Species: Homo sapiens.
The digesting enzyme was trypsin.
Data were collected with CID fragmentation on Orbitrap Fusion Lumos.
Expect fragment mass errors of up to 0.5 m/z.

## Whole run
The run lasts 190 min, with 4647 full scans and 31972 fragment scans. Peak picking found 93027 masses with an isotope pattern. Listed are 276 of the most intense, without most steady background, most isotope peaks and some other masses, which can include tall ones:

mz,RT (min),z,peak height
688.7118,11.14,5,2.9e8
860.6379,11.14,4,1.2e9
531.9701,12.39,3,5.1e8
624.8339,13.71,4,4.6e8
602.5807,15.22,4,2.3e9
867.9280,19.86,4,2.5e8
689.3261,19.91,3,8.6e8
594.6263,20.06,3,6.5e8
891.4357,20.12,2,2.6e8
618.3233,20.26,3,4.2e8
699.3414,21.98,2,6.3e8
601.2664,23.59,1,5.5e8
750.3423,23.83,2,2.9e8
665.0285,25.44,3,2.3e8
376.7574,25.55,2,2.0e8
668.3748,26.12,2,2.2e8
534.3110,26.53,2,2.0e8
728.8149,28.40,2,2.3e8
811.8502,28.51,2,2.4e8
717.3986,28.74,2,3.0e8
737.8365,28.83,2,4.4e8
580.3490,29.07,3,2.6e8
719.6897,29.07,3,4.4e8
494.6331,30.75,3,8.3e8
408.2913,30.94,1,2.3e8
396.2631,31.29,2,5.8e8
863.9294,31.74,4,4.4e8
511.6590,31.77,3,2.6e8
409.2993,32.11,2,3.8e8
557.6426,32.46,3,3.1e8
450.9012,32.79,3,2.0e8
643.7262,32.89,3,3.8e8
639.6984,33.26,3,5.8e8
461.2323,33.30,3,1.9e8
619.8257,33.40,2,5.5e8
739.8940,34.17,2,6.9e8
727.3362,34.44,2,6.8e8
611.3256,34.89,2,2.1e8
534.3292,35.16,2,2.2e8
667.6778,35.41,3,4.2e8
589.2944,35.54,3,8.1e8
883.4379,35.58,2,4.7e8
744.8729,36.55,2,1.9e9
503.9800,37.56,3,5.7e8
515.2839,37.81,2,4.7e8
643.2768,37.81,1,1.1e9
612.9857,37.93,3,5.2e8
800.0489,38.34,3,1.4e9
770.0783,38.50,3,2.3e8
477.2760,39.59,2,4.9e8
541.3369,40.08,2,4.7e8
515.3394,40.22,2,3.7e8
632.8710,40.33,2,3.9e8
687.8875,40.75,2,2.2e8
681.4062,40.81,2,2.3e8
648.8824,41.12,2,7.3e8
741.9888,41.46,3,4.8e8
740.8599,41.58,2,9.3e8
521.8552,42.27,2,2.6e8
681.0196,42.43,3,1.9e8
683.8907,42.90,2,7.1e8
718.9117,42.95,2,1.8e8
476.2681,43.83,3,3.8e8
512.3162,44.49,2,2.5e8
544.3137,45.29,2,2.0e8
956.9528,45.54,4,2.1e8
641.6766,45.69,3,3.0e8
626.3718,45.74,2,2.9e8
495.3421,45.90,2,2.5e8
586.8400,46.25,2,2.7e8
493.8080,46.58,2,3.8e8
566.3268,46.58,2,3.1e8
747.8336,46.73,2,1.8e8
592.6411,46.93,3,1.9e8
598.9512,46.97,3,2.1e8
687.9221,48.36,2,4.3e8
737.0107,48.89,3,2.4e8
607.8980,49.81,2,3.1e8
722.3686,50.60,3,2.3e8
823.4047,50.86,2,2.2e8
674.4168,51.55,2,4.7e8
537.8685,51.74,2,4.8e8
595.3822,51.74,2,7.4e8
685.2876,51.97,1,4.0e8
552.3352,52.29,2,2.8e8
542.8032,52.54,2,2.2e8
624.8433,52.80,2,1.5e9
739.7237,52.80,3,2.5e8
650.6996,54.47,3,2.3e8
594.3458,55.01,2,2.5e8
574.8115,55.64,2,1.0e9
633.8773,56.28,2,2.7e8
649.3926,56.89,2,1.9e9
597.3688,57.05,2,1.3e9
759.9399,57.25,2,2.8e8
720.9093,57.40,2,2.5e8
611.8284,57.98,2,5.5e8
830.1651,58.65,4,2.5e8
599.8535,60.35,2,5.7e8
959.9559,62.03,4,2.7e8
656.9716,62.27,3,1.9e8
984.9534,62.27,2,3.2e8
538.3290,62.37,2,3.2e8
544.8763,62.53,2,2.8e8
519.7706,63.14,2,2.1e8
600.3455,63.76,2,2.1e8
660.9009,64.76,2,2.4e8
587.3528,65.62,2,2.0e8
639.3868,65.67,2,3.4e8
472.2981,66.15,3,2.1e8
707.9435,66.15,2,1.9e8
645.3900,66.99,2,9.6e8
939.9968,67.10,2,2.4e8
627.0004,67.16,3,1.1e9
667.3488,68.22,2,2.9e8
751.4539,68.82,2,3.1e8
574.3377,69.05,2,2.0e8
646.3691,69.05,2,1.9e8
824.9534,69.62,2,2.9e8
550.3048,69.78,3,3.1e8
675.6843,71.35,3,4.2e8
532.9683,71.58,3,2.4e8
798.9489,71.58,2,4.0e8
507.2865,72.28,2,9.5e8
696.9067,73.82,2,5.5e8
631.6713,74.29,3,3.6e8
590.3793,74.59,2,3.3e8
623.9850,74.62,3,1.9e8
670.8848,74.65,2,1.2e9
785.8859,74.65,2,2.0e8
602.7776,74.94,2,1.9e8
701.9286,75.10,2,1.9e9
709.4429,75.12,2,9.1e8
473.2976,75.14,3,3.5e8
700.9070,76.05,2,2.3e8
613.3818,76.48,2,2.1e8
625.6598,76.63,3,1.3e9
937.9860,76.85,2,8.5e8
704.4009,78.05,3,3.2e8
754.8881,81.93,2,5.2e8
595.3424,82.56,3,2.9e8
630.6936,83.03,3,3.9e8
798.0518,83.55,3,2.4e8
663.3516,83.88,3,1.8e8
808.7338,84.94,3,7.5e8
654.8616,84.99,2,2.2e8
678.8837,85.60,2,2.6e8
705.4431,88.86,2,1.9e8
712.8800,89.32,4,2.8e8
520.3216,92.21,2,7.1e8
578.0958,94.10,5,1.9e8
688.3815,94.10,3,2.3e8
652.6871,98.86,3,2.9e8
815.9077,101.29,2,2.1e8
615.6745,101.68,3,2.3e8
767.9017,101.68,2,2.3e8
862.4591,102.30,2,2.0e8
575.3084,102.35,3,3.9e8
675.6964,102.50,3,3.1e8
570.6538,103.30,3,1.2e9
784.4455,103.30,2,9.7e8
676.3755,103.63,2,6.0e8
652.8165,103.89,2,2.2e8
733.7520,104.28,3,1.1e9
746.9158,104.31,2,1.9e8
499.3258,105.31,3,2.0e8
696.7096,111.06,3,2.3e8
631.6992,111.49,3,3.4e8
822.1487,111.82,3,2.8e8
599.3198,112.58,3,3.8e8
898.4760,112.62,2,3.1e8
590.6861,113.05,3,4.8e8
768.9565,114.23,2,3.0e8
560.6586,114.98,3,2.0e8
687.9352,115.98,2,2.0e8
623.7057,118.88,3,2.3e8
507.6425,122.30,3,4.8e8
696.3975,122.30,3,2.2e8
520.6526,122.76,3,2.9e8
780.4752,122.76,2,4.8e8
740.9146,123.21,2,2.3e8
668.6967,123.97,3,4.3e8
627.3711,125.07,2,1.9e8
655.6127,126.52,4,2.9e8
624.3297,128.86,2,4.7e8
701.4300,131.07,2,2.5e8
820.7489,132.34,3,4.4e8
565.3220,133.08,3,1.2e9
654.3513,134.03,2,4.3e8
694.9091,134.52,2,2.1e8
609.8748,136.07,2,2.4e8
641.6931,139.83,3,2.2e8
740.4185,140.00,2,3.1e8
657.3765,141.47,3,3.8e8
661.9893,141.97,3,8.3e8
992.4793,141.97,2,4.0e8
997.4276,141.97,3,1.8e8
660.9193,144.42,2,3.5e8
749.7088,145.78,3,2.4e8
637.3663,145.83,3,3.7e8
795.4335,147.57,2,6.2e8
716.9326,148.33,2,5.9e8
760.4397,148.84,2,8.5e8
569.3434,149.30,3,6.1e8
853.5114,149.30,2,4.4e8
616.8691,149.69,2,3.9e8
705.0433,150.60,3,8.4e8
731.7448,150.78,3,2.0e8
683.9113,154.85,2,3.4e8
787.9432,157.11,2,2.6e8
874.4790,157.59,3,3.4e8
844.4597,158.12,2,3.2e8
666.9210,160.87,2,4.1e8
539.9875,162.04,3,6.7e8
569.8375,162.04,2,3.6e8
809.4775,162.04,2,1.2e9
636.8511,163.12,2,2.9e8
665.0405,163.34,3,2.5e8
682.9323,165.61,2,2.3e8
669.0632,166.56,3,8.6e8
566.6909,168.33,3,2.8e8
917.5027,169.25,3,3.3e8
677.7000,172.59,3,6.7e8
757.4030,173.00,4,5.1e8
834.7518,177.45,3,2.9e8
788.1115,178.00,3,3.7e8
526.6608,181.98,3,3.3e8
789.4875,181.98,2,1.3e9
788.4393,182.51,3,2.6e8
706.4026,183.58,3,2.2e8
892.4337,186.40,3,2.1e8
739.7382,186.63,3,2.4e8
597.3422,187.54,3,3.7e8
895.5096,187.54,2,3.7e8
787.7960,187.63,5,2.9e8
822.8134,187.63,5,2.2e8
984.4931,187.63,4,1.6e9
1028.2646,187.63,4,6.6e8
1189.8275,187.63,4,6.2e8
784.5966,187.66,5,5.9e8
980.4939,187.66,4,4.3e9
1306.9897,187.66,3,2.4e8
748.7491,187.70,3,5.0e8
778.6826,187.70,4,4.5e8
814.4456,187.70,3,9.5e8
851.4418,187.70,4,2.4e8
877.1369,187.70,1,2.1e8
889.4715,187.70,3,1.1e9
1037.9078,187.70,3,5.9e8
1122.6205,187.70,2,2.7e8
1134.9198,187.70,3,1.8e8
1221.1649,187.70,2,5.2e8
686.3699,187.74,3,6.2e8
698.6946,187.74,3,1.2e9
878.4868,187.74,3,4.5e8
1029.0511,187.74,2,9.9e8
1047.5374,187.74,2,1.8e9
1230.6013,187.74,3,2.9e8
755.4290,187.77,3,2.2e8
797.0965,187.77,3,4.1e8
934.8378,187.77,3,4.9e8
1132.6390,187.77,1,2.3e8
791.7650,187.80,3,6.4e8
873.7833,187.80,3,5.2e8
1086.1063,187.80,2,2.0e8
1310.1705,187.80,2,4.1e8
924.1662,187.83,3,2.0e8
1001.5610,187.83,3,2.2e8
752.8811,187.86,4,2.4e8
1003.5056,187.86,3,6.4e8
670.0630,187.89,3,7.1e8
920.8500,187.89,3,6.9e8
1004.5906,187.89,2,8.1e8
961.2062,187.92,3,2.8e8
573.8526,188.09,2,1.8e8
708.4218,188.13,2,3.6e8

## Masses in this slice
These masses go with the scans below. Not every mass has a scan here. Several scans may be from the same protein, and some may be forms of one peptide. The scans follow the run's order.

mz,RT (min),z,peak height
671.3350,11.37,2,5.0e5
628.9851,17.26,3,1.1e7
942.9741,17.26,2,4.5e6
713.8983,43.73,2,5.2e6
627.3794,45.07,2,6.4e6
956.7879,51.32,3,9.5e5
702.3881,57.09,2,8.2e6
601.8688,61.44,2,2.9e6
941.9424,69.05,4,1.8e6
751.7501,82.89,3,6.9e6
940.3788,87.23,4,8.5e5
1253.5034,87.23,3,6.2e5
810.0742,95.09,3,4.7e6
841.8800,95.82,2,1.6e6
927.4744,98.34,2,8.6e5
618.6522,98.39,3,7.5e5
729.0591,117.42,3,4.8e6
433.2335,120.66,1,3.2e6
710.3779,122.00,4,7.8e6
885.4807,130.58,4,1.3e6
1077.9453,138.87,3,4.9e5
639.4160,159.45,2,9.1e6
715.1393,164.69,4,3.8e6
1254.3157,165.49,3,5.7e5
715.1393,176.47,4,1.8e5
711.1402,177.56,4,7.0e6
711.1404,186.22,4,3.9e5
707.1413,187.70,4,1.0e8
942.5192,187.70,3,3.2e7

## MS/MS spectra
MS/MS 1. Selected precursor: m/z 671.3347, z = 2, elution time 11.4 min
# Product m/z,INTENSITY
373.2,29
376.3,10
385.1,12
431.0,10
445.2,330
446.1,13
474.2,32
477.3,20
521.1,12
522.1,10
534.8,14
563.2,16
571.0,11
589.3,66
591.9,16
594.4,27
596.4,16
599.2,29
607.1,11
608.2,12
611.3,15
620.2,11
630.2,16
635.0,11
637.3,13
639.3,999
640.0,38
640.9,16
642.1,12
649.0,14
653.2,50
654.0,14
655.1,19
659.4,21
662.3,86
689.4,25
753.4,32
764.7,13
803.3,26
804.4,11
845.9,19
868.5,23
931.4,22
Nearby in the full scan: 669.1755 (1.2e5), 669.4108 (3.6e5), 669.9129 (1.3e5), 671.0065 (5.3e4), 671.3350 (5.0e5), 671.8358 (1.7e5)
Call: (+229.16)-EDDM(+15.99)ETK(+229.16)
Confidence: very likely
Fragment annotation: 474.2: b2 | 477.3: y2 | 589.3: b3 | 662.3: parent-H2O(2+) | 753.4: y4 | 868.5: y5

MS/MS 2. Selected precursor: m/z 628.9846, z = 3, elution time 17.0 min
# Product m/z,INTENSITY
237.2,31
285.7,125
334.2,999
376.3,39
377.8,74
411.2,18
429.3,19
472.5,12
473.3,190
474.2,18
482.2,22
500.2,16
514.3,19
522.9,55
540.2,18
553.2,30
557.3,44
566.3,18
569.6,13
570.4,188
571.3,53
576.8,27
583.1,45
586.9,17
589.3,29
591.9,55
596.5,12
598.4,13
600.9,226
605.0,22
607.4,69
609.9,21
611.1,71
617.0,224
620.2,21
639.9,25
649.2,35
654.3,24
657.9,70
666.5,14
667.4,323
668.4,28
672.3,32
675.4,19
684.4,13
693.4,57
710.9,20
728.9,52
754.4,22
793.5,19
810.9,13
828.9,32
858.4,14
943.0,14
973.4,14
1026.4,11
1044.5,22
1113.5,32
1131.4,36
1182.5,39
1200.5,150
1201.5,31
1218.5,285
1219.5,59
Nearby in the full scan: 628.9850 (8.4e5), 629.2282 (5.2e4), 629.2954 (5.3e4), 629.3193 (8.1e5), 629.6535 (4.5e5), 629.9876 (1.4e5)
Call: EVAEAATGEDASSPPPK(+229.16)
Confidence: near certain
Fragment annotation: 237.2: y2(2+) | 285.7: y3(2+) | 334.2: y4(2+) | 376.3: y1 | 377.8: y5(2+) | 473.3: y2 | 474.2: y2 iso1 | 482.2: b5-H2O | 500.2: b5 | 522.9: b11(2+) | 553.2: b6-H2O | 557.3: b12-H2O(2+) | 570.4: y3 | 571.3: b6 | 600.9: b13-H2O(2+) | 607.4: y10(2+) | 609.9: b13(2+) | 654.3: b7-H2O | 657.9: y11(2+) | 667.4: y4 | 668.4: y4 iso1 | 672.3: b7 | 693.4: y12(2+) | 728.9: y13(2+) | 754.4: y5 | 828.9: y15(2+) | 858.4: b9 | 973.4: b10 | 1044.5: b11 | 1113.5: b12-H2O | 1131.4: b12 | 1200.5: b13-H2O | 1201.5: b13-H2O iso1 | 1218.5: b13 | 1219.5: b13 iso1

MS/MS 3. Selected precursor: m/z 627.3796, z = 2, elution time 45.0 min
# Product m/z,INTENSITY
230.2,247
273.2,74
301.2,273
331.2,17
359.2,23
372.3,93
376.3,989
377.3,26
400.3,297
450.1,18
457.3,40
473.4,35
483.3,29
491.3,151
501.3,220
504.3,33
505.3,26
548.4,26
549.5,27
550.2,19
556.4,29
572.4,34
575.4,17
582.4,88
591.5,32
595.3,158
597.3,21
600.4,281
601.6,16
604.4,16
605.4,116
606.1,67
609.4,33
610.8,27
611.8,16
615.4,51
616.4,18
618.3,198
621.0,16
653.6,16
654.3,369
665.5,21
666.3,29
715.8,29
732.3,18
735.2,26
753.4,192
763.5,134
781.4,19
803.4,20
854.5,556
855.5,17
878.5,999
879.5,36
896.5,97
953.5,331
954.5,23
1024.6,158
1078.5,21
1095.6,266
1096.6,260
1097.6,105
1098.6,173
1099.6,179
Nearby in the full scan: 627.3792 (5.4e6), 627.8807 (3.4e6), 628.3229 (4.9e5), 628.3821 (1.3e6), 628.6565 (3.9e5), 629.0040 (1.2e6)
Call: none found

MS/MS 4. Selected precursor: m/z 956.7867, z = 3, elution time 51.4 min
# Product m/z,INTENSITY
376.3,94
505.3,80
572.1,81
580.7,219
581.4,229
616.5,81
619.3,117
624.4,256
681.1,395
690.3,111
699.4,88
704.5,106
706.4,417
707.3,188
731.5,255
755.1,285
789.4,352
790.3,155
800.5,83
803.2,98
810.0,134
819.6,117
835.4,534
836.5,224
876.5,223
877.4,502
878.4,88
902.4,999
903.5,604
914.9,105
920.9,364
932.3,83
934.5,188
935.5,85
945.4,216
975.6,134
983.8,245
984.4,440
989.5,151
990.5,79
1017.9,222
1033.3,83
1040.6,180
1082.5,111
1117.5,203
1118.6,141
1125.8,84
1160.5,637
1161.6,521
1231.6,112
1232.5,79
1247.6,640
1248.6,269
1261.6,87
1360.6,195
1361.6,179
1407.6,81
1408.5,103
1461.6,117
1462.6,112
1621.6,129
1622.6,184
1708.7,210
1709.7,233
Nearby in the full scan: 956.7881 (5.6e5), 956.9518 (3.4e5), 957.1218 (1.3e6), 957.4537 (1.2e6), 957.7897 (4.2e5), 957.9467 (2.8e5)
Call: (+229.16)-DESEVISQNETC(+57.02)SPEVESNEK(+229.16)
Confidence: near certain
Fragment annotation: 376.3: y1 | 505.3: y2 | 616.5: b9(2+) | 619.3: y3 | 624.4: y9(2+) | 681.1: b10(2+) | 690.3: b4 | 704.5: y10(2+) | 706.4: y4 | 707.3: y4 iso1 | 731.5: b11(2+) | 755.1: y11(2+) | 789.4: b5 | 790.3: b5 iso1 | 819.6: y12(2+) | 835.4: y5 | 836.5: y5 iso1 | 876.5: y13(2+) | 902.4: b6 | 934.5: y6 | 935.5: y6 iso1 | 984.4: y15(2+) | 989.5: b7 | 990.5: b7 iso1 | 1017.9: b16(2+) | 1040.6: y16(2+) | 1117.5: b8 | 1118.6: b8 iso1 | 1125.8: b18(2+) | 1160.5: y8 | 1161.6: y8 iso1 | 1231.6: b9 | 1232.5: b9 iso1 | 1247.6: y9 | 1248.6: y9 iso1 | 1360.6: b10 | 1361.6: b10 iso1 | 1407.6: y10 | 1461.6: b11 | 1462.6: b11 iso1 | 1621.6: b12 | 1708.7: b13 | 1709.7: b13 iso1

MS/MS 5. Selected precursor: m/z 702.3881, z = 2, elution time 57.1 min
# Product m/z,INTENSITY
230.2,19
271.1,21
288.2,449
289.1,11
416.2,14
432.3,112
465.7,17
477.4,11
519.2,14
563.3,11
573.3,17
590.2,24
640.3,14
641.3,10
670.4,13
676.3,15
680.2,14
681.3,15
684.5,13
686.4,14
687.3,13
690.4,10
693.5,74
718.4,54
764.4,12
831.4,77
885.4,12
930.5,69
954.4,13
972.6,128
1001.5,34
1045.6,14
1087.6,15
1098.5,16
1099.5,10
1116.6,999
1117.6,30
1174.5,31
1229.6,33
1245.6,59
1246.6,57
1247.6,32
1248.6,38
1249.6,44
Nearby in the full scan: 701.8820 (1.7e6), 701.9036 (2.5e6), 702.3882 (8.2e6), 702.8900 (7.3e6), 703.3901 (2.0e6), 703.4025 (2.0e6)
Call: (+229.16)-SDSAQIVADIR
Confidence: near certain
Fragment annotation: 271.1: y2-NH3 | 288.2: y2 | 432.3: b2 | 590.2: b4 | 693.5: parent-H2O(2+) | 718.4: b5 | 831.4: b6 | 930.5: b7 | 972.6: y9 | 1001.5: b8 | 1116.6: b9 | 1117.6: b9 iso1 | 1229.6: b10

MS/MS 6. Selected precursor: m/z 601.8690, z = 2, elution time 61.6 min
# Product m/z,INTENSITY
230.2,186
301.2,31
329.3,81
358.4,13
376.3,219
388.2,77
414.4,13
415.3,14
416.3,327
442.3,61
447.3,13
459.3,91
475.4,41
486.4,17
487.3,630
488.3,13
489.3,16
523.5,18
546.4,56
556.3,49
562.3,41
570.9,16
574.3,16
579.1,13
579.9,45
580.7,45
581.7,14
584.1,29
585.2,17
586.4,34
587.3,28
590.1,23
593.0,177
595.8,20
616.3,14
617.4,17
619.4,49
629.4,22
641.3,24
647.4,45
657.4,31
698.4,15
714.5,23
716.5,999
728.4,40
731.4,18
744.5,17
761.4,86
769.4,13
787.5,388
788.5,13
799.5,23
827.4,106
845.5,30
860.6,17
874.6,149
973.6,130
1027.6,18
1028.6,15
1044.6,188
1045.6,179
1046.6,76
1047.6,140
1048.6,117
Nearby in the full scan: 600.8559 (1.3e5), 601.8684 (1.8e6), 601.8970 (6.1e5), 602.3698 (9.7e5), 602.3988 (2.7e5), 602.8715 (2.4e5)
Call: (+229.16)-WAPGSVK(+229.16)
Confidence: near certain
Fragment annotation: 301.2: y4-H2O(2+) | 376.3: y1 | 388.2: a1 | 416.3: b1 | 459.3: a2 | 475.4: y2 | 487.3: b2 | 488.3: b2 iso1 | 556.3: a3 | 562.3: y3 | 593.0: parent-H2O(2+) | 619.4: y4 | 641.3: b4 | 716.5: y5 | 728.4: b5 | 787.5: y6 | 788.5: y6 iso1 | 799.5: a6 | 827.4: b6

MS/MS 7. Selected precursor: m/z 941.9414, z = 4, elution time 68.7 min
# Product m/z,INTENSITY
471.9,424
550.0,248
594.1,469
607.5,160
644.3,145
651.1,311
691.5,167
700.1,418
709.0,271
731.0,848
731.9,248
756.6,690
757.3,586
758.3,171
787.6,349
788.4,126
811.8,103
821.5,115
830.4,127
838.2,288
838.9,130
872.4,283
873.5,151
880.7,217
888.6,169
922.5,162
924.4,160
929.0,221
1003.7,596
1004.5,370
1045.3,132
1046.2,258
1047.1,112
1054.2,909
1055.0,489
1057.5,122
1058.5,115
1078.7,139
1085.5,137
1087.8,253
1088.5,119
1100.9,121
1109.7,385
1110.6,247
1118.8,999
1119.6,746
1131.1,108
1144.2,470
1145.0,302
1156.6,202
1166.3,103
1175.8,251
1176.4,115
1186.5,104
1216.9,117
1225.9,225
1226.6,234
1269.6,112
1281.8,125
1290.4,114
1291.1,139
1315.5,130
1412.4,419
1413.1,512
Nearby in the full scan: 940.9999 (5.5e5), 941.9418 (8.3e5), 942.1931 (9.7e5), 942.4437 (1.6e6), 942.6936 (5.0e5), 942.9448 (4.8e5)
Call: (+229.16)-ADNNIDANEETLETDDTTIC(+57.02)SDRPPENEK(+229.16)
Confidence: near certain
Fragment annotation: 471.9: y6(2+) | 550.0: y7(2+) | 607.5: y8(2+) | 644.3: b4 | 651.1: y9(2+) | 731.0: y10(2+) | 787.6: y11(2+) | 838.2: y12(2+) | 872.4: b6 | 873.5: b6 iso1 | 880.7: b14(2+) | 888.6: y13(2+) | 924.4: y6-H2O | 929.0: b15-H2O(2+) | 1003.7: y15(2+) or y24(3+) | 1046.2: b17(2+) | 1054.2: y16(2+) | 1057.5: b8 | 1118.8: y17(2+) | 1144.2: b19-H2O(2+) | 1186.5: b9 | 1225.9: y19(2+) | 1290.4: y20(2+) | 1315.5: b10 | 1412.4: b23(2+)

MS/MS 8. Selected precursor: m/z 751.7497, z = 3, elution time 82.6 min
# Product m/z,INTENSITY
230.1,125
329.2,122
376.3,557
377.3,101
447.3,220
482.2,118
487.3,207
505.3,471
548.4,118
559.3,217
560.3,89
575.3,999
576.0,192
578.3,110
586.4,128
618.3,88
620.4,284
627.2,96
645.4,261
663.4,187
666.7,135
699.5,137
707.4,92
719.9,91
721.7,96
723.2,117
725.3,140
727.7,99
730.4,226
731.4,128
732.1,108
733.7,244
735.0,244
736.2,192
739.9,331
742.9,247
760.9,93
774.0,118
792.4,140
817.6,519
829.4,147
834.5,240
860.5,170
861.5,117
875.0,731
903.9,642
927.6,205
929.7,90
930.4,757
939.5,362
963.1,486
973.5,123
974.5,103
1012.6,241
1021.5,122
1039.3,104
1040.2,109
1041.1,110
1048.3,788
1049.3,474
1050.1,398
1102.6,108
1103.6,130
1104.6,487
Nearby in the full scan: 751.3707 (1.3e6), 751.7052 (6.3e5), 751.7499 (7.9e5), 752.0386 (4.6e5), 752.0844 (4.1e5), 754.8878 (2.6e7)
Call: (+229.16)-VASVFANADK(+229.16)GDDEK(+229.16)
Confidence: near certain
Fragment annotation: 329.2: b1 | 376.3: y1 | 377.3: y1 iso1 | 487.3: b3 | 505.3: y2 | 575.3: y6(2+) | 586.4: b4 | 620.4: y3 | 725.3: y9(2+) | 760.9: y10(2+) | 792.4: y5 | 817.6: b12(2+) | 834.5: y11(2+) | 875.0: b13(2+) | 927.6: y13(2+) | 930.4: b14-H2O(2+) | 939.5: b14(2+) | 963.1: y14(2+) | 1104.6: b9

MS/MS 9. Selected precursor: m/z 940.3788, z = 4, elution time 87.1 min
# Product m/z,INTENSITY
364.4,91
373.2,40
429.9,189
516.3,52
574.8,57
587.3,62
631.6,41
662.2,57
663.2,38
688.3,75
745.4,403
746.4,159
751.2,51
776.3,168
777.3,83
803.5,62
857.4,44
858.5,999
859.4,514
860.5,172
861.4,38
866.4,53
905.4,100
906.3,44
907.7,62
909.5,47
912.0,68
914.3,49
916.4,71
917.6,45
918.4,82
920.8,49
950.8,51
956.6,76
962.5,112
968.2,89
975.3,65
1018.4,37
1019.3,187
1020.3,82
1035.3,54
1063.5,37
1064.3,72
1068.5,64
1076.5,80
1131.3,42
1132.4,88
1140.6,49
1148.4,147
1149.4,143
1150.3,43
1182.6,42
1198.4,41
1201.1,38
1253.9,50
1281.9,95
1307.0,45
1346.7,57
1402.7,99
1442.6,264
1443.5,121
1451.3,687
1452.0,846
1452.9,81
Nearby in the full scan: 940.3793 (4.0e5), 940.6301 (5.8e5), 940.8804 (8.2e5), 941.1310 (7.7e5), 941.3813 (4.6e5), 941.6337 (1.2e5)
Call: (+229.16)-GASAATGIPLES(+79.97)DEDSNDNDNDIENENC(+57.02)MHTN
Confidence: very likely
Next best: (+229.16)-GASAATGIPLESDEDS(+79.97)NDNDNDIENENC(+57.02)MHTN (long shot)
The fragments leave the site open.
Fragment annotation (top candidate): 429.9: b8(2+) | 516.3: b4 | 574.8: y9(2+) | 587.3: b5 | 662.2: y5 | 688.3: b6 | 745.4: b7 | 746.4: b7 iso1 | 776.3: y6 | 777.3: y6 iso1 | 858.5: b8 | 859.4: b8 iso1 | 905.4: y7 | 906.3: y7 iso1 | 1018.4: y17(2+) | 1019.3: y8 | 1020.3: y8 iso1 | 1140.6: y19(2+) | 1148.4: y9 | 1281.9: y21(2+) | 1346.7: b12-H2O | 1402.7: y23(2+) | 1451.3: y24(2+)

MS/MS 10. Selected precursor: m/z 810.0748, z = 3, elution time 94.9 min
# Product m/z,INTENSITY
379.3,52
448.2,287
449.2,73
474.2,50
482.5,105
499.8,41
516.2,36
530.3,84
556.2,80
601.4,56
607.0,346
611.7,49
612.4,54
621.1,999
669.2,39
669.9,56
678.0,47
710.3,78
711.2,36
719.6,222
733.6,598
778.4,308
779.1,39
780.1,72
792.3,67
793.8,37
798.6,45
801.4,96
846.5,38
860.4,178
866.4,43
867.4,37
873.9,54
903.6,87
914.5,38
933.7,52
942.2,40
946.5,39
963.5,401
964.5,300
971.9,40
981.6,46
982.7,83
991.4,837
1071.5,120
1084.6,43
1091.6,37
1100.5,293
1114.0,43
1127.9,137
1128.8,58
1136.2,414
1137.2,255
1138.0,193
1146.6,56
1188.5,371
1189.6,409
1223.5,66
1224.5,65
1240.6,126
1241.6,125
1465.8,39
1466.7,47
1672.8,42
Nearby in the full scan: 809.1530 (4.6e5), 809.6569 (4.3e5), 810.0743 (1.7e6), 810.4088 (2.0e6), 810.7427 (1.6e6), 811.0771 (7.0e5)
Call: (+229.16)-PC(+57.02)NRPSGLEPQPGVFDC(+57.02)LR
Confidence: near certain
Fragment annotation: 379.3: b4(2+) | 448.2: y3 | 449.2: y3 iso1 | 482.5: y8(2+) | 499.8: b7(2+) | 556.2: b8(2+) | 601.4: b3 | 621.1: b9(2+) | 710.3: y5 | 711.2: y5 iso1 | 733.6: b11(2+) | 792.3: y6-NH3 | 801.4: b13-H2O(2+) | 860.4: b14(2+) | 866.4: y7 | 914.5: y16(2+) | 933.7: b15(2+) | 946.5: y8-NH3 | 963.5: y8 | 964.5: y8 iso1 | 991.4: b16(2+) | 1071.5: b17(2+) | 1091.6: y9 | 1127.9: b18(2+) | 1188.5: y10 | 1240.6: b9 | 1465.8: b11

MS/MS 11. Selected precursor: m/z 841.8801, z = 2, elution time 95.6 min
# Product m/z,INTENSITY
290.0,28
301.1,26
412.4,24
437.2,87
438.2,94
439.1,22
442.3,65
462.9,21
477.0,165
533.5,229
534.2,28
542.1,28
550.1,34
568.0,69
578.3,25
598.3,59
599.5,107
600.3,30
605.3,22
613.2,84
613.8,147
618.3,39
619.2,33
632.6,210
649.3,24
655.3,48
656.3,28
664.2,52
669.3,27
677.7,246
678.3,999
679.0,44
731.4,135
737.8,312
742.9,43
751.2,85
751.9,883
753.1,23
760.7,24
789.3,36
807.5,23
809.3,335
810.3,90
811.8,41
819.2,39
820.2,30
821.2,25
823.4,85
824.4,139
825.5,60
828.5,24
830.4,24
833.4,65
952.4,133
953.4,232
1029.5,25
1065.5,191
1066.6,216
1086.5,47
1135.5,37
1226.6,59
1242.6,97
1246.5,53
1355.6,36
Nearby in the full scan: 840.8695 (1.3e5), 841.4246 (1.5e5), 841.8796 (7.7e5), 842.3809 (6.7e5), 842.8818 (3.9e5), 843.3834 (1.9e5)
Call: (+229.16)-AHC(+57.02)GPAELC(+57.02)EFY
Confidence: near certain
Fragment annotation: 301.1: b1 | 438.2: b2 | 439.1: b2 iso1 | 477.0: b7(2+) | 533.5: b8(2+) | 598.3: b3 | 618.3: y4 | 655.3: b4 | 678.3: b10(2+) | 731.4: y5 | 823.4: b6 | 952.4: b7 | 1065.5: b8

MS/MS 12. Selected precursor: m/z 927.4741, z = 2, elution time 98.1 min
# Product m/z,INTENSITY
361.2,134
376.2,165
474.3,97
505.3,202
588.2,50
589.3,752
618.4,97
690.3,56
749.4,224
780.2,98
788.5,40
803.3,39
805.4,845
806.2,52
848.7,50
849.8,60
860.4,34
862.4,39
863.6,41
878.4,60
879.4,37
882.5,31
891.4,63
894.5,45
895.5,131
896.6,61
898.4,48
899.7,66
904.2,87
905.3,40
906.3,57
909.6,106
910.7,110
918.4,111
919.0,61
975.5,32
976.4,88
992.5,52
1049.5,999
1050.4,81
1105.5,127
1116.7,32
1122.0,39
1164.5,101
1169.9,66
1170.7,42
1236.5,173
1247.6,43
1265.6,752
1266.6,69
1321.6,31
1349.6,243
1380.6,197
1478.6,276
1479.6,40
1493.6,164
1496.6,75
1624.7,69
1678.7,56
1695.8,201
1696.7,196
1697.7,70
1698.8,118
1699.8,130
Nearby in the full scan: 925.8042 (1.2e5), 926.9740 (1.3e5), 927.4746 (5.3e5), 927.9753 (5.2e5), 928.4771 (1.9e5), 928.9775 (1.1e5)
Call: (+229.16)-MLDTDGNEMIEK(+229.16)
Confidence: near certain
Fragment annotation: 361.2: b1 | 376.2: y1 | 474.3: b2 | 505.3: y2 | 589.3: b3 | 618.4: y3 | 690.3: b4 | 749.4: y4 | 805.4: b5 | 806.2: b5 iso1 | 860.4: y5-H2O | 862.4: b6 | 878.4: y5 | 879.4: y5 iso1 | 918.4: parent-H2O(2+) | 975.5: y6-NH3 | 976.4: b7 | 992.5: y6 | 1049.5: y7 | 1050.4: y7 iso1 | 1105.5: b8 | 1164.5: y8 | 1236.5: b9 | 1247.6: y9-H2O | 1265.6: y9 | 1266.6: y9 iso1 | 1321.6: a10 | 1349.6: b10 | 1380.6: y10 | 1478.6: b11 | 1479.6: b11 iso1 | 1493.6: y11

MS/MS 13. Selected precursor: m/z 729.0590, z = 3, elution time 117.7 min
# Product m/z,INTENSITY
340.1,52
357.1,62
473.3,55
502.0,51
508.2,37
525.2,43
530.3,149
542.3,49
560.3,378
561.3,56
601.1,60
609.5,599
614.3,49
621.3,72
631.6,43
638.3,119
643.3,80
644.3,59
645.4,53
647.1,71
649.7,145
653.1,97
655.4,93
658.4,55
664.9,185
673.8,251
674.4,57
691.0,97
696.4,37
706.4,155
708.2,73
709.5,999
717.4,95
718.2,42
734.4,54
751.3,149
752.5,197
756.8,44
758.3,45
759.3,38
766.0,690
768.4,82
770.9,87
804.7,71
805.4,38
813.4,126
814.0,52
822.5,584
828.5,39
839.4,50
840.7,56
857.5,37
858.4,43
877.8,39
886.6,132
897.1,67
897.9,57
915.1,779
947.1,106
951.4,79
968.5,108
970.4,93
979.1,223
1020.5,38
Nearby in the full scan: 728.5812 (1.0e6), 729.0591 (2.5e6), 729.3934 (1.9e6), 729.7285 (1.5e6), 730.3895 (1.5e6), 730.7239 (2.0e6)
Call: NNQGQLIAEPFYHLPSK(+229.16)
Confidence: near certain
Fragment annotation: 340.1: b3-NH3 | 357.1: b3 | 542.3: b5 | 560.3: y3 | 561.3: y3 iso1 | 609.5: y8(2+) | 638.3: b6-NH3 | 653.1: y15(3+) | 655.4: b6 | 664.9: y9-H2O(2+) | 673.8: y9(2+) | 709.5: y10(2+) | 751.3: b7-NH3 | 766.0: y11(2+) | 768.4: b7 | 813.4: b14(2+) | 822.5: y12(2+) | 839.4: b8 | 886.6: y13(2+) | 915.1: y14(2+) | 968.5: b9 | 979.1: y15(2+)

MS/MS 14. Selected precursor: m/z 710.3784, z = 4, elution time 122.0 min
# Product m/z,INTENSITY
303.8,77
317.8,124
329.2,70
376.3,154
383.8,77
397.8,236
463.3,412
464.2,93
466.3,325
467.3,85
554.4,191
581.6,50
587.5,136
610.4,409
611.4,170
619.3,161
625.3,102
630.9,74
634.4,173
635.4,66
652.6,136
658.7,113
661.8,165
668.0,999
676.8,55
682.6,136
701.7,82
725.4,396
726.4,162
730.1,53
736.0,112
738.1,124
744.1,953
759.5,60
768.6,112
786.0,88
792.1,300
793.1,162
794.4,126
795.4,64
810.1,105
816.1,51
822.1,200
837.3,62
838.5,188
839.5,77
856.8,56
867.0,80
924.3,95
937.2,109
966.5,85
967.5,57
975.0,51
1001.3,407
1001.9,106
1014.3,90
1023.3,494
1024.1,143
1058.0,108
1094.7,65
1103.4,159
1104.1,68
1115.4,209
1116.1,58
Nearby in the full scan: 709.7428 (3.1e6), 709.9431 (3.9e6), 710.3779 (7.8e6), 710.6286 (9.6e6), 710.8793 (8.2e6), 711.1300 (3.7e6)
Call: (+229.16)-VHPAC(+57.02)PTDLTVDHSLQIDFSK(+229.16)
Confidence: near certain
Fragment annotation: 317.8: b4(2+) | 329.2: b1 | 376.3: y1 | 397.8: b5(2+) | 463.3: y2 | 464.2: y2 iso1 | 466.3: b2 | 467.3: b2 iso1 | 554.4: b8(2+) | 610.4: y3 | 611.4: y3 iso1 | 625.3: b15(3+) | 634.4: b4 | 635.4: b4 iso1 | 652.6: y9(2+) or b10-H2O(2+) | 668.0: b16(3+) | 682.6: y16(3+) | 725.4: y4 | 726.4: y4 iso1 | 736.0: y17(3+) | 744.1: b18(3+) | 768.6: b12(2+) | 792.1: y19(3+) | 794.4: b5 | 795.4: b5 iso1 | 810.1: y12(2+) | 822.1: b20(3+) | 838.5: y5 | 839.5: y5 iso1 | 924.3: y14(2+) | 937.2: b15(2+) | 966.5: y6 | 967.5: y6 iso1 | 1001.3: b16(2+) | 1023.3: y16(2+) | 1058.0: b17(2+) | 1103.4: y17(2+) | 1115.4: b18(2+)

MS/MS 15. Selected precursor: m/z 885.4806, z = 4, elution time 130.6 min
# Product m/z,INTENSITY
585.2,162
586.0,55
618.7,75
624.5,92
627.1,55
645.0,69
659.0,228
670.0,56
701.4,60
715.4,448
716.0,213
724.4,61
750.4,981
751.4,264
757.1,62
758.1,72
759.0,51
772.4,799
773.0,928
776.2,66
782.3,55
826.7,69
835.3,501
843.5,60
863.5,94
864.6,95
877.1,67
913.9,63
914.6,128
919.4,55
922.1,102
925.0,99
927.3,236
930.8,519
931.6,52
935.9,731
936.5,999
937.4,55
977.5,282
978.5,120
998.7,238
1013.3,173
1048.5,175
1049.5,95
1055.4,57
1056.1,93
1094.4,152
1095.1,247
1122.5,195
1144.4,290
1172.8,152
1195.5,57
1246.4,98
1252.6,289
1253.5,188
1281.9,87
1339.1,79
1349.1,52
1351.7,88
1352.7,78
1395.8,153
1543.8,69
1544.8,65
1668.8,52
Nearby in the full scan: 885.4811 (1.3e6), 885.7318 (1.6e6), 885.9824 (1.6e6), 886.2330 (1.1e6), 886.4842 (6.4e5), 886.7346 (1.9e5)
Call: (+229.16)-K(+229.16)QQPTQFINPETPGYVGFANLPNQVHR
Confidence: near certain
Fragment annotation: 659.0: b7(2+) | 715.4: b2 or b8(2+) | 750.4: y6 | 751.4: y6 iso1 | 758.1: y13(2+) | 772.4: b9(2+) | 835.3: y15(2+) | 843.5: b3 | 863.5: y7 | 936.5: b12(2+) | 977.5: y8 | 978.5: y8 iso1 | 998.7: y18(2+) | 1013.3: b14(2+) | 1048.5: y9 | 1049.5: y9 iso1 | 1055.4: y19(2+) | 1095.1: b15(2+) | 1122.5: b26(3+) | 1144.4: b16(2+) | 1172.8: b17(2+) | 1195.5: y10 | 1246.4: b18(2+) | 1252.6: y11 | 1253.5: y11 iso1 | 1281.9: b19(2+) | 1351.7: y12 | 1352.7: y12 iso1 | 1395.8: b21(2+) | 1543.8: b9 | 1544.8: b9 iso1 | 1668.8: y15

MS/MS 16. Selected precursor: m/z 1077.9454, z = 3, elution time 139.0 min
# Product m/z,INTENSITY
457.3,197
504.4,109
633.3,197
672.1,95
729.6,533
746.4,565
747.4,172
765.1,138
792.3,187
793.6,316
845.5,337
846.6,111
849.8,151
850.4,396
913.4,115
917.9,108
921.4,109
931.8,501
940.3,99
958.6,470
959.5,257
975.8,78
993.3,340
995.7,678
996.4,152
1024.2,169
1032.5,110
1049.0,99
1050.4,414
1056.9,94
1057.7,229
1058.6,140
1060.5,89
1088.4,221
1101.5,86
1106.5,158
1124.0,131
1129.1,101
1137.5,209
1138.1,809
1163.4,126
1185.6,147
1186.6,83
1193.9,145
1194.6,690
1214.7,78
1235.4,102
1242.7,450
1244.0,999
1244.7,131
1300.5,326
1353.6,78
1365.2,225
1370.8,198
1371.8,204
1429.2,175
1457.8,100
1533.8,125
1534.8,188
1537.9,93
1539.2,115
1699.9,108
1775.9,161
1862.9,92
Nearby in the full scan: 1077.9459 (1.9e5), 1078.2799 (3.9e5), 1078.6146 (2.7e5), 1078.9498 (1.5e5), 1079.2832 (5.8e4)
Call: (+229.16)-NK(+229.16)PDSTIQDAGLYQGQVLVIEQK(+229.16)
Confidence: near certain
Fragment annotation: 457.3: b4(2+) | 504.4: y2 | 633.3: y3 | 672.1: b8(2+) | 729.6: b9(2+) | 746.4: y4 | 747.4: y4 iso1 | 765.1: b10(2+) | 793.6: b11(2+) | 845.5: y5 | 846.6: y5 iso1 | 850.4: b12(2+) | 913.4: b4 | 931.8: b13(2+) | 958.6: y6 | 959.5: y6 iso1 | 995.7: b14(2+) | 1024.2: b15(2+) | 1057.7: y7 | 1058.6: y7 iso1 | 1088.4: b16(2+) | 1101.5: b6 | 1137.5: b17(2+) | 1194.6: b18(2+) | 1214.7: b7 | 1242.7: y9 | 1244.0: b19(2+) | 1300.5: b20(2+) | 1353.6: y10-NH3 | 1365.2: b21(2+) | 1370.8: y10 | 1371.8: y10 iso1 | 1429.2: b22(2+) | 1457.8: b9 | 1533.8: y11

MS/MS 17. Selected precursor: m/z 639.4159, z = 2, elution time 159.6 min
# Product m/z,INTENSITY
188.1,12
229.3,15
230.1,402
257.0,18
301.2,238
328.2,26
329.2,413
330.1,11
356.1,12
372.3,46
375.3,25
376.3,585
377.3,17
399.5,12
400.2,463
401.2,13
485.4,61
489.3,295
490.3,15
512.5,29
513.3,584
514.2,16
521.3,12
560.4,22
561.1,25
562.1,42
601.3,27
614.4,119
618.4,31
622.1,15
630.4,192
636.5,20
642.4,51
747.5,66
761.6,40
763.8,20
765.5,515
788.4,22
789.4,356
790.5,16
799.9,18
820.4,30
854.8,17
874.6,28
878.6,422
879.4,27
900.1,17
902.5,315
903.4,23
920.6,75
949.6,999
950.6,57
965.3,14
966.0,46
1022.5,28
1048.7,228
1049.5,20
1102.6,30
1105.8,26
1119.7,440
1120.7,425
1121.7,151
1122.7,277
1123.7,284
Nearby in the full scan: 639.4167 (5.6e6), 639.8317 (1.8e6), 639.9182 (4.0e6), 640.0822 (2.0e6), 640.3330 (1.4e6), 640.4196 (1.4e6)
Call: (+229.16)-VALEFLK(+229.16)
Confidence: near certain
Fragment annotation: 301.2: a1 | 329.2: b1 | 372.3: a2 | 376.3: y1 | 377.3: y1 iso1 | 400.2: b2 | 401.2: b2 iso1 | 485.4: a3 | 489.3: y2 | 490.3: y2 iso1 | 513.3: b3 | 514.2: b3 iso1 | 614.4: a4 | 618.4: y3-H2O | 630.4: parent-H2O(2+) | 636.5: y3 | 642.4: b4 | 747.5: y4-H2O | 761.6: a5 | 765.5: y4 | 789.4: b5 | 790.5: b5 iso1 | 874.6: a6 | 878.6: y5 | 879.4: y5 iso1 | 902.5: b6 | 903.4: b6 iso1 | 949.6: y6 | 950.6: y6 iso1

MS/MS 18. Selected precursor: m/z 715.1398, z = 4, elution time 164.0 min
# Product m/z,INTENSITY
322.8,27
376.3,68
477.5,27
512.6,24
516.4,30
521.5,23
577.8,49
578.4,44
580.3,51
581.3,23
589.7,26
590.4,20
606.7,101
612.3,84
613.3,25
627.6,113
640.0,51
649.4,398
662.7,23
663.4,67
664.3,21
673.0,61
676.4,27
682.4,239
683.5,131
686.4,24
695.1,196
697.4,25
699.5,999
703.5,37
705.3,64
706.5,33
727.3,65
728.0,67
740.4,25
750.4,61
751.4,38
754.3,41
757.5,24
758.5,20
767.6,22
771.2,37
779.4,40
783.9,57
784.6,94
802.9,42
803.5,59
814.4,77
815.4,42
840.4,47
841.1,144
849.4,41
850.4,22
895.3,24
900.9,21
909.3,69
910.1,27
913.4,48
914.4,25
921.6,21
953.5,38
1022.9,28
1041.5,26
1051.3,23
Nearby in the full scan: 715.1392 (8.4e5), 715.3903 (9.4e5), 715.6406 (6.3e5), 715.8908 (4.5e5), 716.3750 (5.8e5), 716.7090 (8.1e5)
Call: (+229.16)-REEIPVSNVAELLHQVSM(+15.99)GM(+15.99)K(+229.16)
Confidence: near certain
Fragment annotation: 376.3: y1 | 580.3: y3 | 581.3: y3 iso1 | 606.7: b14(3+) or y14(3+) | 627.6: b9(2+) | 649.4: b15(3+) | 682.4: b16(3+) | 727.3: y4 | 740.4: b4-NH3 | 757.5: b4 | 802.9: y12(2+) | 814.4: y5 | 815.4: y5 iso1 | 913.4: y6 | 914.4: y6 iso1 | 953.5: b6 | 1041.5: y7

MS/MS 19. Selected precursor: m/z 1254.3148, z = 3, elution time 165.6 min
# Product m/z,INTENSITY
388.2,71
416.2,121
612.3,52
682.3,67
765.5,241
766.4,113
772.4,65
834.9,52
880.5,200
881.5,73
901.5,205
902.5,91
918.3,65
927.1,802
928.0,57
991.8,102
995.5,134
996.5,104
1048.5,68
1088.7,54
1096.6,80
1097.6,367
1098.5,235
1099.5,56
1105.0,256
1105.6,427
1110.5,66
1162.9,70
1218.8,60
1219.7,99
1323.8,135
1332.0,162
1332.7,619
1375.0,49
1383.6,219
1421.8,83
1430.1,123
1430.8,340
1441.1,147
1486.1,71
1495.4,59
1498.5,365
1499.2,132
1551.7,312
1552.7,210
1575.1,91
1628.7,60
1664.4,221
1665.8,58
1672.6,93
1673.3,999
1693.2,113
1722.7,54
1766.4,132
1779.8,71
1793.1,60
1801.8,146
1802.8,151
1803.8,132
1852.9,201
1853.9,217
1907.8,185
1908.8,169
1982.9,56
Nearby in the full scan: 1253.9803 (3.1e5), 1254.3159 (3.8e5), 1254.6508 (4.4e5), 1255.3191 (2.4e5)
Call: (+229.16)-SVPVC(+57.02)EPVPEIDN(+0.98)IEPSSNK(+229.16)DDDFLEK(+229.16)
Confidence: toss-up
Next best: (+229.16)-SVPVC(+57.02)EPVPEIDNIEPSSN(+0.98)K(+229.16)DDDFLEK(+229.16) (toss-up)
Fragment annotation (top candidate): 388.2: a2 | 416.2: b2 | 612.3: b4 | 765.5: y4 | 766.4: y4 iso1 | 772.4: b5 | 834.9: y10(2+) | 880.5: y5 | 901.5: b6 | 902.5: b6 iso1 | 927.1: y12(2+) | 991.8: y13(2+) | 995.5: y6 | 996.5: y6 iso1 | 1048.5: y14(2+) | 1096.6: y15-H2O(2+) | 1097.6: b8 | 1098.5: b8 iso1 | 1105.6: y15(2+) | 1110.5: y7 | 1162.9: y16(2+) | 1219.7: y17(2+) | 1323.8: b10 or y19-H2O(2+) | 1332.7: y19(2+) | 1383.6: b21(2+) | 1421.8: y21-H2O(2+) | 1430.8: y21(2+) | 1441.1: b22(2+) | 1486.1: y22-H2O(2+) | 1495.4: y22(2+) | 1498.5: b23(2+) | 1551.7: b12 | 1552.7: b12 iso1 | 1575.1: y23(2+) | 1628.7: b25(2+) | 1664.4: y25-H2O(2+) | 1673.3: y25(2+) | 1693.2: b26(2+) | 1722.7: y26(2+) | 1779.8: b14 | 1852.9: y12 | 1853.9: y12 iso1

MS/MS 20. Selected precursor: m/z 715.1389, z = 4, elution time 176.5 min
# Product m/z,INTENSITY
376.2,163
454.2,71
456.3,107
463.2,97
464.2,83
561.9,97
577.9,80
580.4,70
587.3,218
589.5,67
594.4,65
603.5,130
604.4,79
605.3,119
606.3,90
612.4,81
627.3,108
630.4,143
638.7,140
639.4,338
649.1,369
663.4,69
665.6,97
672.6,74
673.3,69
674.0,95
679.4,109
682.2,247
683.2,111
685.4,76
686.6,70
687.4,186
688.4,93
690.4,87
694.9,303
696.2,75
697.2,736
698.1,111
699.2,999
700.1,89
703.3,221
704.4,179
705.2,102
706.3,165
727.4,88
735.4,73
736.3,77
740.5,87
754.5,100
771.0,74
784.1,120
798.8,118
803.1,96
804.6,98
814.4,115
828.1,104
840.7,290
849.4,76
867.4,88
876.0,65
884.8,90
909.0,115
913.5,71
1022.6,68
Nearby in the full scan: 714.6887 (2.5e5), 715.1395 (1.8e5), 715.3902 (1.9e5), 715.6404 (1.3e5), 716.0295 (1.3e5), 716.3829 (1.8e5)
The same precursor as scan 18, but 13 min later. Shared peaks include scan 18's b15(3+), y1, y3, y5, y6 and y12(2+).
Call: (+229.16)-REEIPVSNVAELLHQVSM(+15.99)GM(+15.99)K(+229.16)
Confidence: near certain
Fragment annotation: 376.2: y1 | 577.9: b8(2+) | 580.4: y3 | 627.3: b3-NH3 or b9(2+) | 649.1: b15(3+) | 703.3: y10(2+) | 727.4: y4 or b11(2+) | 784.1: b12(2+) | 803.1: y12(2+) | 814.4: y5 | 840.7: b13(2+) | 909.0: b14(2+) | 913.5: y6

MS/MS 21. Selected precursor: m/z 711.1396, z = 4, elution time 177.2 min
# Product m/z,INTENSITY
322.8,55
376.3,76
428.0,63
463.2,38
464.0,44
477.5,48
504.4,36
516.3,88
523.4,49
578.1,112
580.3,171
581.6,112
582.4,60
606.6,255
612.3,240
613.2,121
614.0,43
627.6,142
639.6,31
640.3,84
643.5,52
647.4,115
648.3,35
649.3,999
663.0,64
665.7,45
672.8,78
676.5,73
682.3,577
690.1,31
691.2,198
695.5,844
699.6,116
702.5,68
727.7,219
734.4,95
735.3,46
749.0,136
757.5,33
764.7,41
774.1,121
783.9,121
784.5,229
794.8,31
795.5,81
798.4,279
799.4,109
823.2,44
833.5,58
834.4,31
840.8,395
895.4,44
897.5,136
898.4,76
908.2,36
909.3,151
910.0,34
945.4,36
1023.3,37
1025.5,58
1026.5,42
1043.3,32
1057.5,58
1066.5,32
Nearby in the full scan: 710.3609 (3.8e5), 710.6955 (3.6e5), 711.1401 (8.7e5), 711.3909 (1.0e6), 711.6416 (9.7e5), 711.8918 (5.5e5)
Compared with scan 20, the neutral mass is about 16.00 Da lighter. The peaks in common include that scan's b8(2+), b12(2+), b13(2+), b14(2+), b15(3+), y1 and y3. Shifted by that mass: that scan's y5 to 798.4, y6 to 897.5.
Call: (+229.16)-REEIPVSNVAELLHQVSMGM(+15.99)K(+229.16)
Confidence: near certain
Fragment annotation: 376.3: y1 | 523.4: y2 | 578.1: b8(2+) | 580.3: y3 | 606.6: b14(3+) | 627.6: b9(2+) | 649.3: b15(3+) | 663.0: b10(2+) | 682.3: b16(3+) | 757.5: b4 | 774.1: b19(3+) | 783.9: b12(2+) | 798.4: y5 | 799.4: y5 iso1 | 840.8: b13(2+) | 897.5: y6 | 898.4: y6 iso1 | 909.3: b14(2+) | 1025.5: y7 | 1026.5: y7 iso1

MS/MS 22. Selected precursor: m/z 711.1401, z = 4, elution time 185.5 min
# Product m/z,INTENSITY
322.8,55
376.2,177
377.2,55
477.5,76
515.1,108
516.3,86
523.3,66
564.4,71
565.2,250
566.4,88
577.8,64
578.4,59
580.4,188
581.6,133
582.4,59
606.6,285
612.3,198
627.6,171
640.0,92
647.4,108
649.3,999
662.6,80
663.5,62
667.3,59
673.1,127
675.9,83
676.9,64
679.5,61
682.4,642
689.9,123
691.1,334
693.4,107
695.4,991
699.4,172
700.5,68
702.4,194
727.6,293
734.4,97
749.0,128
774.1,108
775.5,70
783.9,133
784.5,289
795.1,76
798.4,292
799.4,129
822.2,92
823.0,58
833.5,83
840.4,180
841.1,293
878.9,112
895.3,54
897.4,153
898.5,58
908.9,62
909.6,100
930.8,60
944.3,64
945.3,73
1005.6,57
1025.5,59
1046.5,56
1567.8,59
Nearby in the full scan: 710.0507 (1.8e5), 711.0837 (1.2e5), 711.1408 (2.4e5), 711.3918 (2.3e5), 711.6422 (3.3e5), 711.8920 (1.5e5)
The same precursor as scan 21, but 8 min later. Recurring here: scan 21's b15(3+), b16(3+), y1, y2, y3, y5, y6 and y7.
Call: (+229.16)-REEIPVSNVAELLHQVSMGM(+15.99)K(+229.16)
Confidence: very likely
Next best: (+229.16)-REEIPVSNVAELLHQVSM(+15.99)GMK(+229.16) (long shot)
The fragments leave the site open.
Fragment annotation (top candidate): 322.8: b3(2+) | 376.2: y1 | 377.2: y1 iso1 | 477.5: b6(2+) | 515.1: b2 | 523.3: y2 | 577.8: b8(2+) | 580.4: y3 | 606.6: b14(3+) | 627.6: b9(2+) | 649.3: b15(3+) | 682.4: b16(3+) | 693.4: y4-H2O | 727.6: b11(2+) | 783.9: b12(2+) | 795.1: y12(2+) | 798.4: y5 | 799.4: y5 iso1 | 840.4: b13(2+) | 897.4: y6 | 898.5: y6 iso1 | 908.9: b14(2+) | 945.3: y15(2+) | 1025.5: y7

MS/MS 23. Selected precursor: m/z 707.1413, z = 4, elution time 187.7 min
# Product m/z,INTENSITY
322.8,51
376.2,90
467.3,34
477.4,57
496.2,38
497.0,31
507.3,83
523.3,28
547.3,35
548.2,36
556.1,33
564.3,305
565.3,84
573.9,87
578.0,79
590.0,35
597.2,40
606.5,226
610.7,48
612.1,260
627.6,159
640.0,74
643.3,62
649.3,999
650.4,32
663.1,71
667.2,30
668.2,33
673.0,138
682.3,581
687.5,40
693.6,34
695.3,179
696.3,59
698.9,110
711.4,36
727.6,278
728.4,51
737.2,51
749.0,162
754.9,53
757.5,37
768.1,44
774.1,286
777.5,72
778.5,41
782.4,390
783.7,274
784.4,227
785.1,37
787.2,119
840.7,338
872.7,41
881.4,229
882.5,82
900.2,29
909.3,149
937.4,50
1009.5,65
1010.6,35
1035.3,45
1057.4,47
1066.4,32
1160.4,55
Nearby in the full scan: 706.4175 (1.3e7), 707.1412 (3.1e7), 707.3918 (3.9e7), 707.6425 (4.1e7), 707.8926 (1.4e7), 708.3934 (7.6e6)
Relative to scan 21, the neutral mass is about 15.99 Da lighter. Shared peaks include scan 21's b12(2+), b13(2+), b14(2+), b14(3+), b15(3+), b16(3+), b19(3+) and y1. Moved by the same mass: that scan's y2 to 507.3, y3 to 564.3, y5 to 782.4, y6 to 881.4, y7 to 1009.5.
Call: (+229.16)-REEIPVSNVAELLHQVSMGMK(+229.16)
Confidence: near certain
Fragment annotation: 376.2: y1 | 507.3: y2 | 547.3: y3-NH3 | 564.3: y3 | 565.3: y3 iso1 | 573.9: y8(2+) | 606.5: b14(3+) | 627.6: b9(2+) | 649.3: b15(3+) | 682.3: b16(3+) | 695.3: y4 | 696.3: y4 iso1 | 727.6: b11(2+) | 757.5: b4 | 774.1: b19(3+) | 782.4: y5 | 783.7: b12(2+) | 787.2: y12(2+) | 840.7: b13(2+) | 881.4: y6 | 882.5: y6 iso1 | 909.3: b14(2+) | 1009.5: y7 | 1010.6: y7 iso1

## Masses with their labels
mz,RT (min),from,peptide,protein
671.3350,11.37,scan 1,(+229.16)-EDDM(+15.99)ETK(+229.16),PPME1
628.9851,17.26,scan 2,EVAEAATGEDASSPPPK(+229.16),VAT1
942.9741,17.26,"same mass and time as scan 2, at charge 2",EVAEAATGEDASSPPPK(+229.16),VAT1
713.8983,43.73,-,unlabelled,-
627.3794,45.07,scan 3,unlabelled,-
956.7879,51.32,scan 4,(+229.16)-DESEVISQNETC(+57.02)SPEVESNEK(+229.16),a variant or close relative of ATF7IP
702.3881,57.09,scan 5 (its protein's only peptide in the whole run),(+229.16)-SDSAQIVADIR,IGHMBP2 (rests on one peptide)
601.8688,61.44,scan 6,(+229.16)-WAPGSVK(+229.16),MRPS18A
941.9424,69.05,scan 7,(+229.16)-ADNNIDANEETLETDDTTIC(+57.02)SDRPPENEK(+229.16),ATF7IP
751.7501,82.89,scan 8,(+229.16)-VASVFANADK(+229.16)GDDEK(+229.16),PBRM1
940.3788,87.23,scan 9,(+229.16)-GASAATGIPLES(+79.97)DEDSNDNDNDIENENC(+57.02)MHTN (site uncertain),USP15
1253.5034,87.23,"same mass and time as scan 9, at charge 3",(+229.16)-GASAATGIPLES(+79.97)DEDSNDNDNDIENENC(+57.02)MHTN (site uncertain),USP15
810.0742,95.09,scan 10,(+229.16)-PC(+57.02)NRPSGLEPQPGVFDC(+57.02)LR,ZAP70
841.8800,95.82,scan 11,(+229.16)-AHC(+57.02)GPAELC(+57.02)EFY,ZAP70
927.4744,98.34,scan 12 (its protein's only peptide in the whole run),(+229.16)-MLDTDGNEMIEK(+229.16),MICU2 (rests on one peptide)
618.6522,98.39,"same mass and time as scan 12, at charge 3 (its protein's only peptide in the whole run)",(+229.16)-MLDTDGNEMIEK(+229.16),MICU2 (rests on one peptide)
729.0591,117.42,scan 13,NNQGQLIAEPFYHLPSK(+229.16),PBRM1
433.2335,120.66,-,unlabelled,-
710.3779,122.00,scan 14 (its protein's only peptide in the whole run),(+229.16)-VHPAC(+57.02)PTDLTVDHSLQIDFSK(+229.16),IREB2 (rests on one peptide)
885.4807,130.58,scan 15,(+229.16)-K(+229.16)QQPTQFINPETPGYVGFANLPNQVHR,SEPTIN2
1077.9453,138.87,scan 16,(+229.16)-NK(+229.16)PDSTIQDAGLYQGQVLVIEQK(+229.16),USP15
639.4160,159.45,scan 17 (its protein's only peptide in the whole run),(+229.16)-VALEFLK(+229.16),METTL21A (rests on one peptide)
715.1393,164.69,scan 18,(+229.16)-REEIPVSNVAELLHQVSM(+15.99)GM(+15.99)K(+229.16),ZAP70
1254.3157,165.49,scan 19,(+229.16)-SVPVC(+57.02)EPVPEIDN(+0.98)IEPSSNK(+229.16)DDDFLEK(+229.16) (uncertain),ATF7IP
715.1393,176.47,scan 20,(+229.16)-REEIPVSNVAELLHQVSM(+15.99)GM(+15.99)K(+229.16),ZAP70
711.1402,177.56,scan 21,(+229.16)-REEIPVSNVAELLHQVSMGM(+15.99)K(+229.16),ZAP70
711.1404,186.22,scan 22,(+229.16)-REEIPVSNVAELLHQVSMGM(+15.99)K(+229.16) (site uncertain),ZAP70
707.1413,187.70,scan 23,(+229.16)-REEIPVSNVAELLHQVSMGMK(+229.16),ZAP70
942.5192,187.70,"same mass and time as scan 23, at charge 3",(+229.16)-REEIPVSNVAELLHQVSMGMK(+229.16),ZAP70

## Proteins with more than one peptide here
- Scans 4, 7 and 19: 3 peptides of Activating transcription factor 7-interacting protein 1 (ATF7IP, Q6VMQ6) or of its close relatives.
- Scans 8 and 13: 2 peptides of Protein polybromo-1 (PBRM1, Q86U86). These scans cover residues 398-414 and 1097-1111 of its 1689 residues.
- Scans 9 and 16: 2 peptides of Ubiquitin carboxyl-terminal hydrolase 15 (USP15, Q9Y4E8). These scans cover residues 192-214 and 950-981 of its 981 residues.
- Scans 10, 11, 18, 20, 21, 22 and 23: 3 peptides of Tyrosine-protein kinase ZAP-70 (ZAP70, P43403). These scans cover residues 76-87, 101-119 and 430-450 of its 619 residues.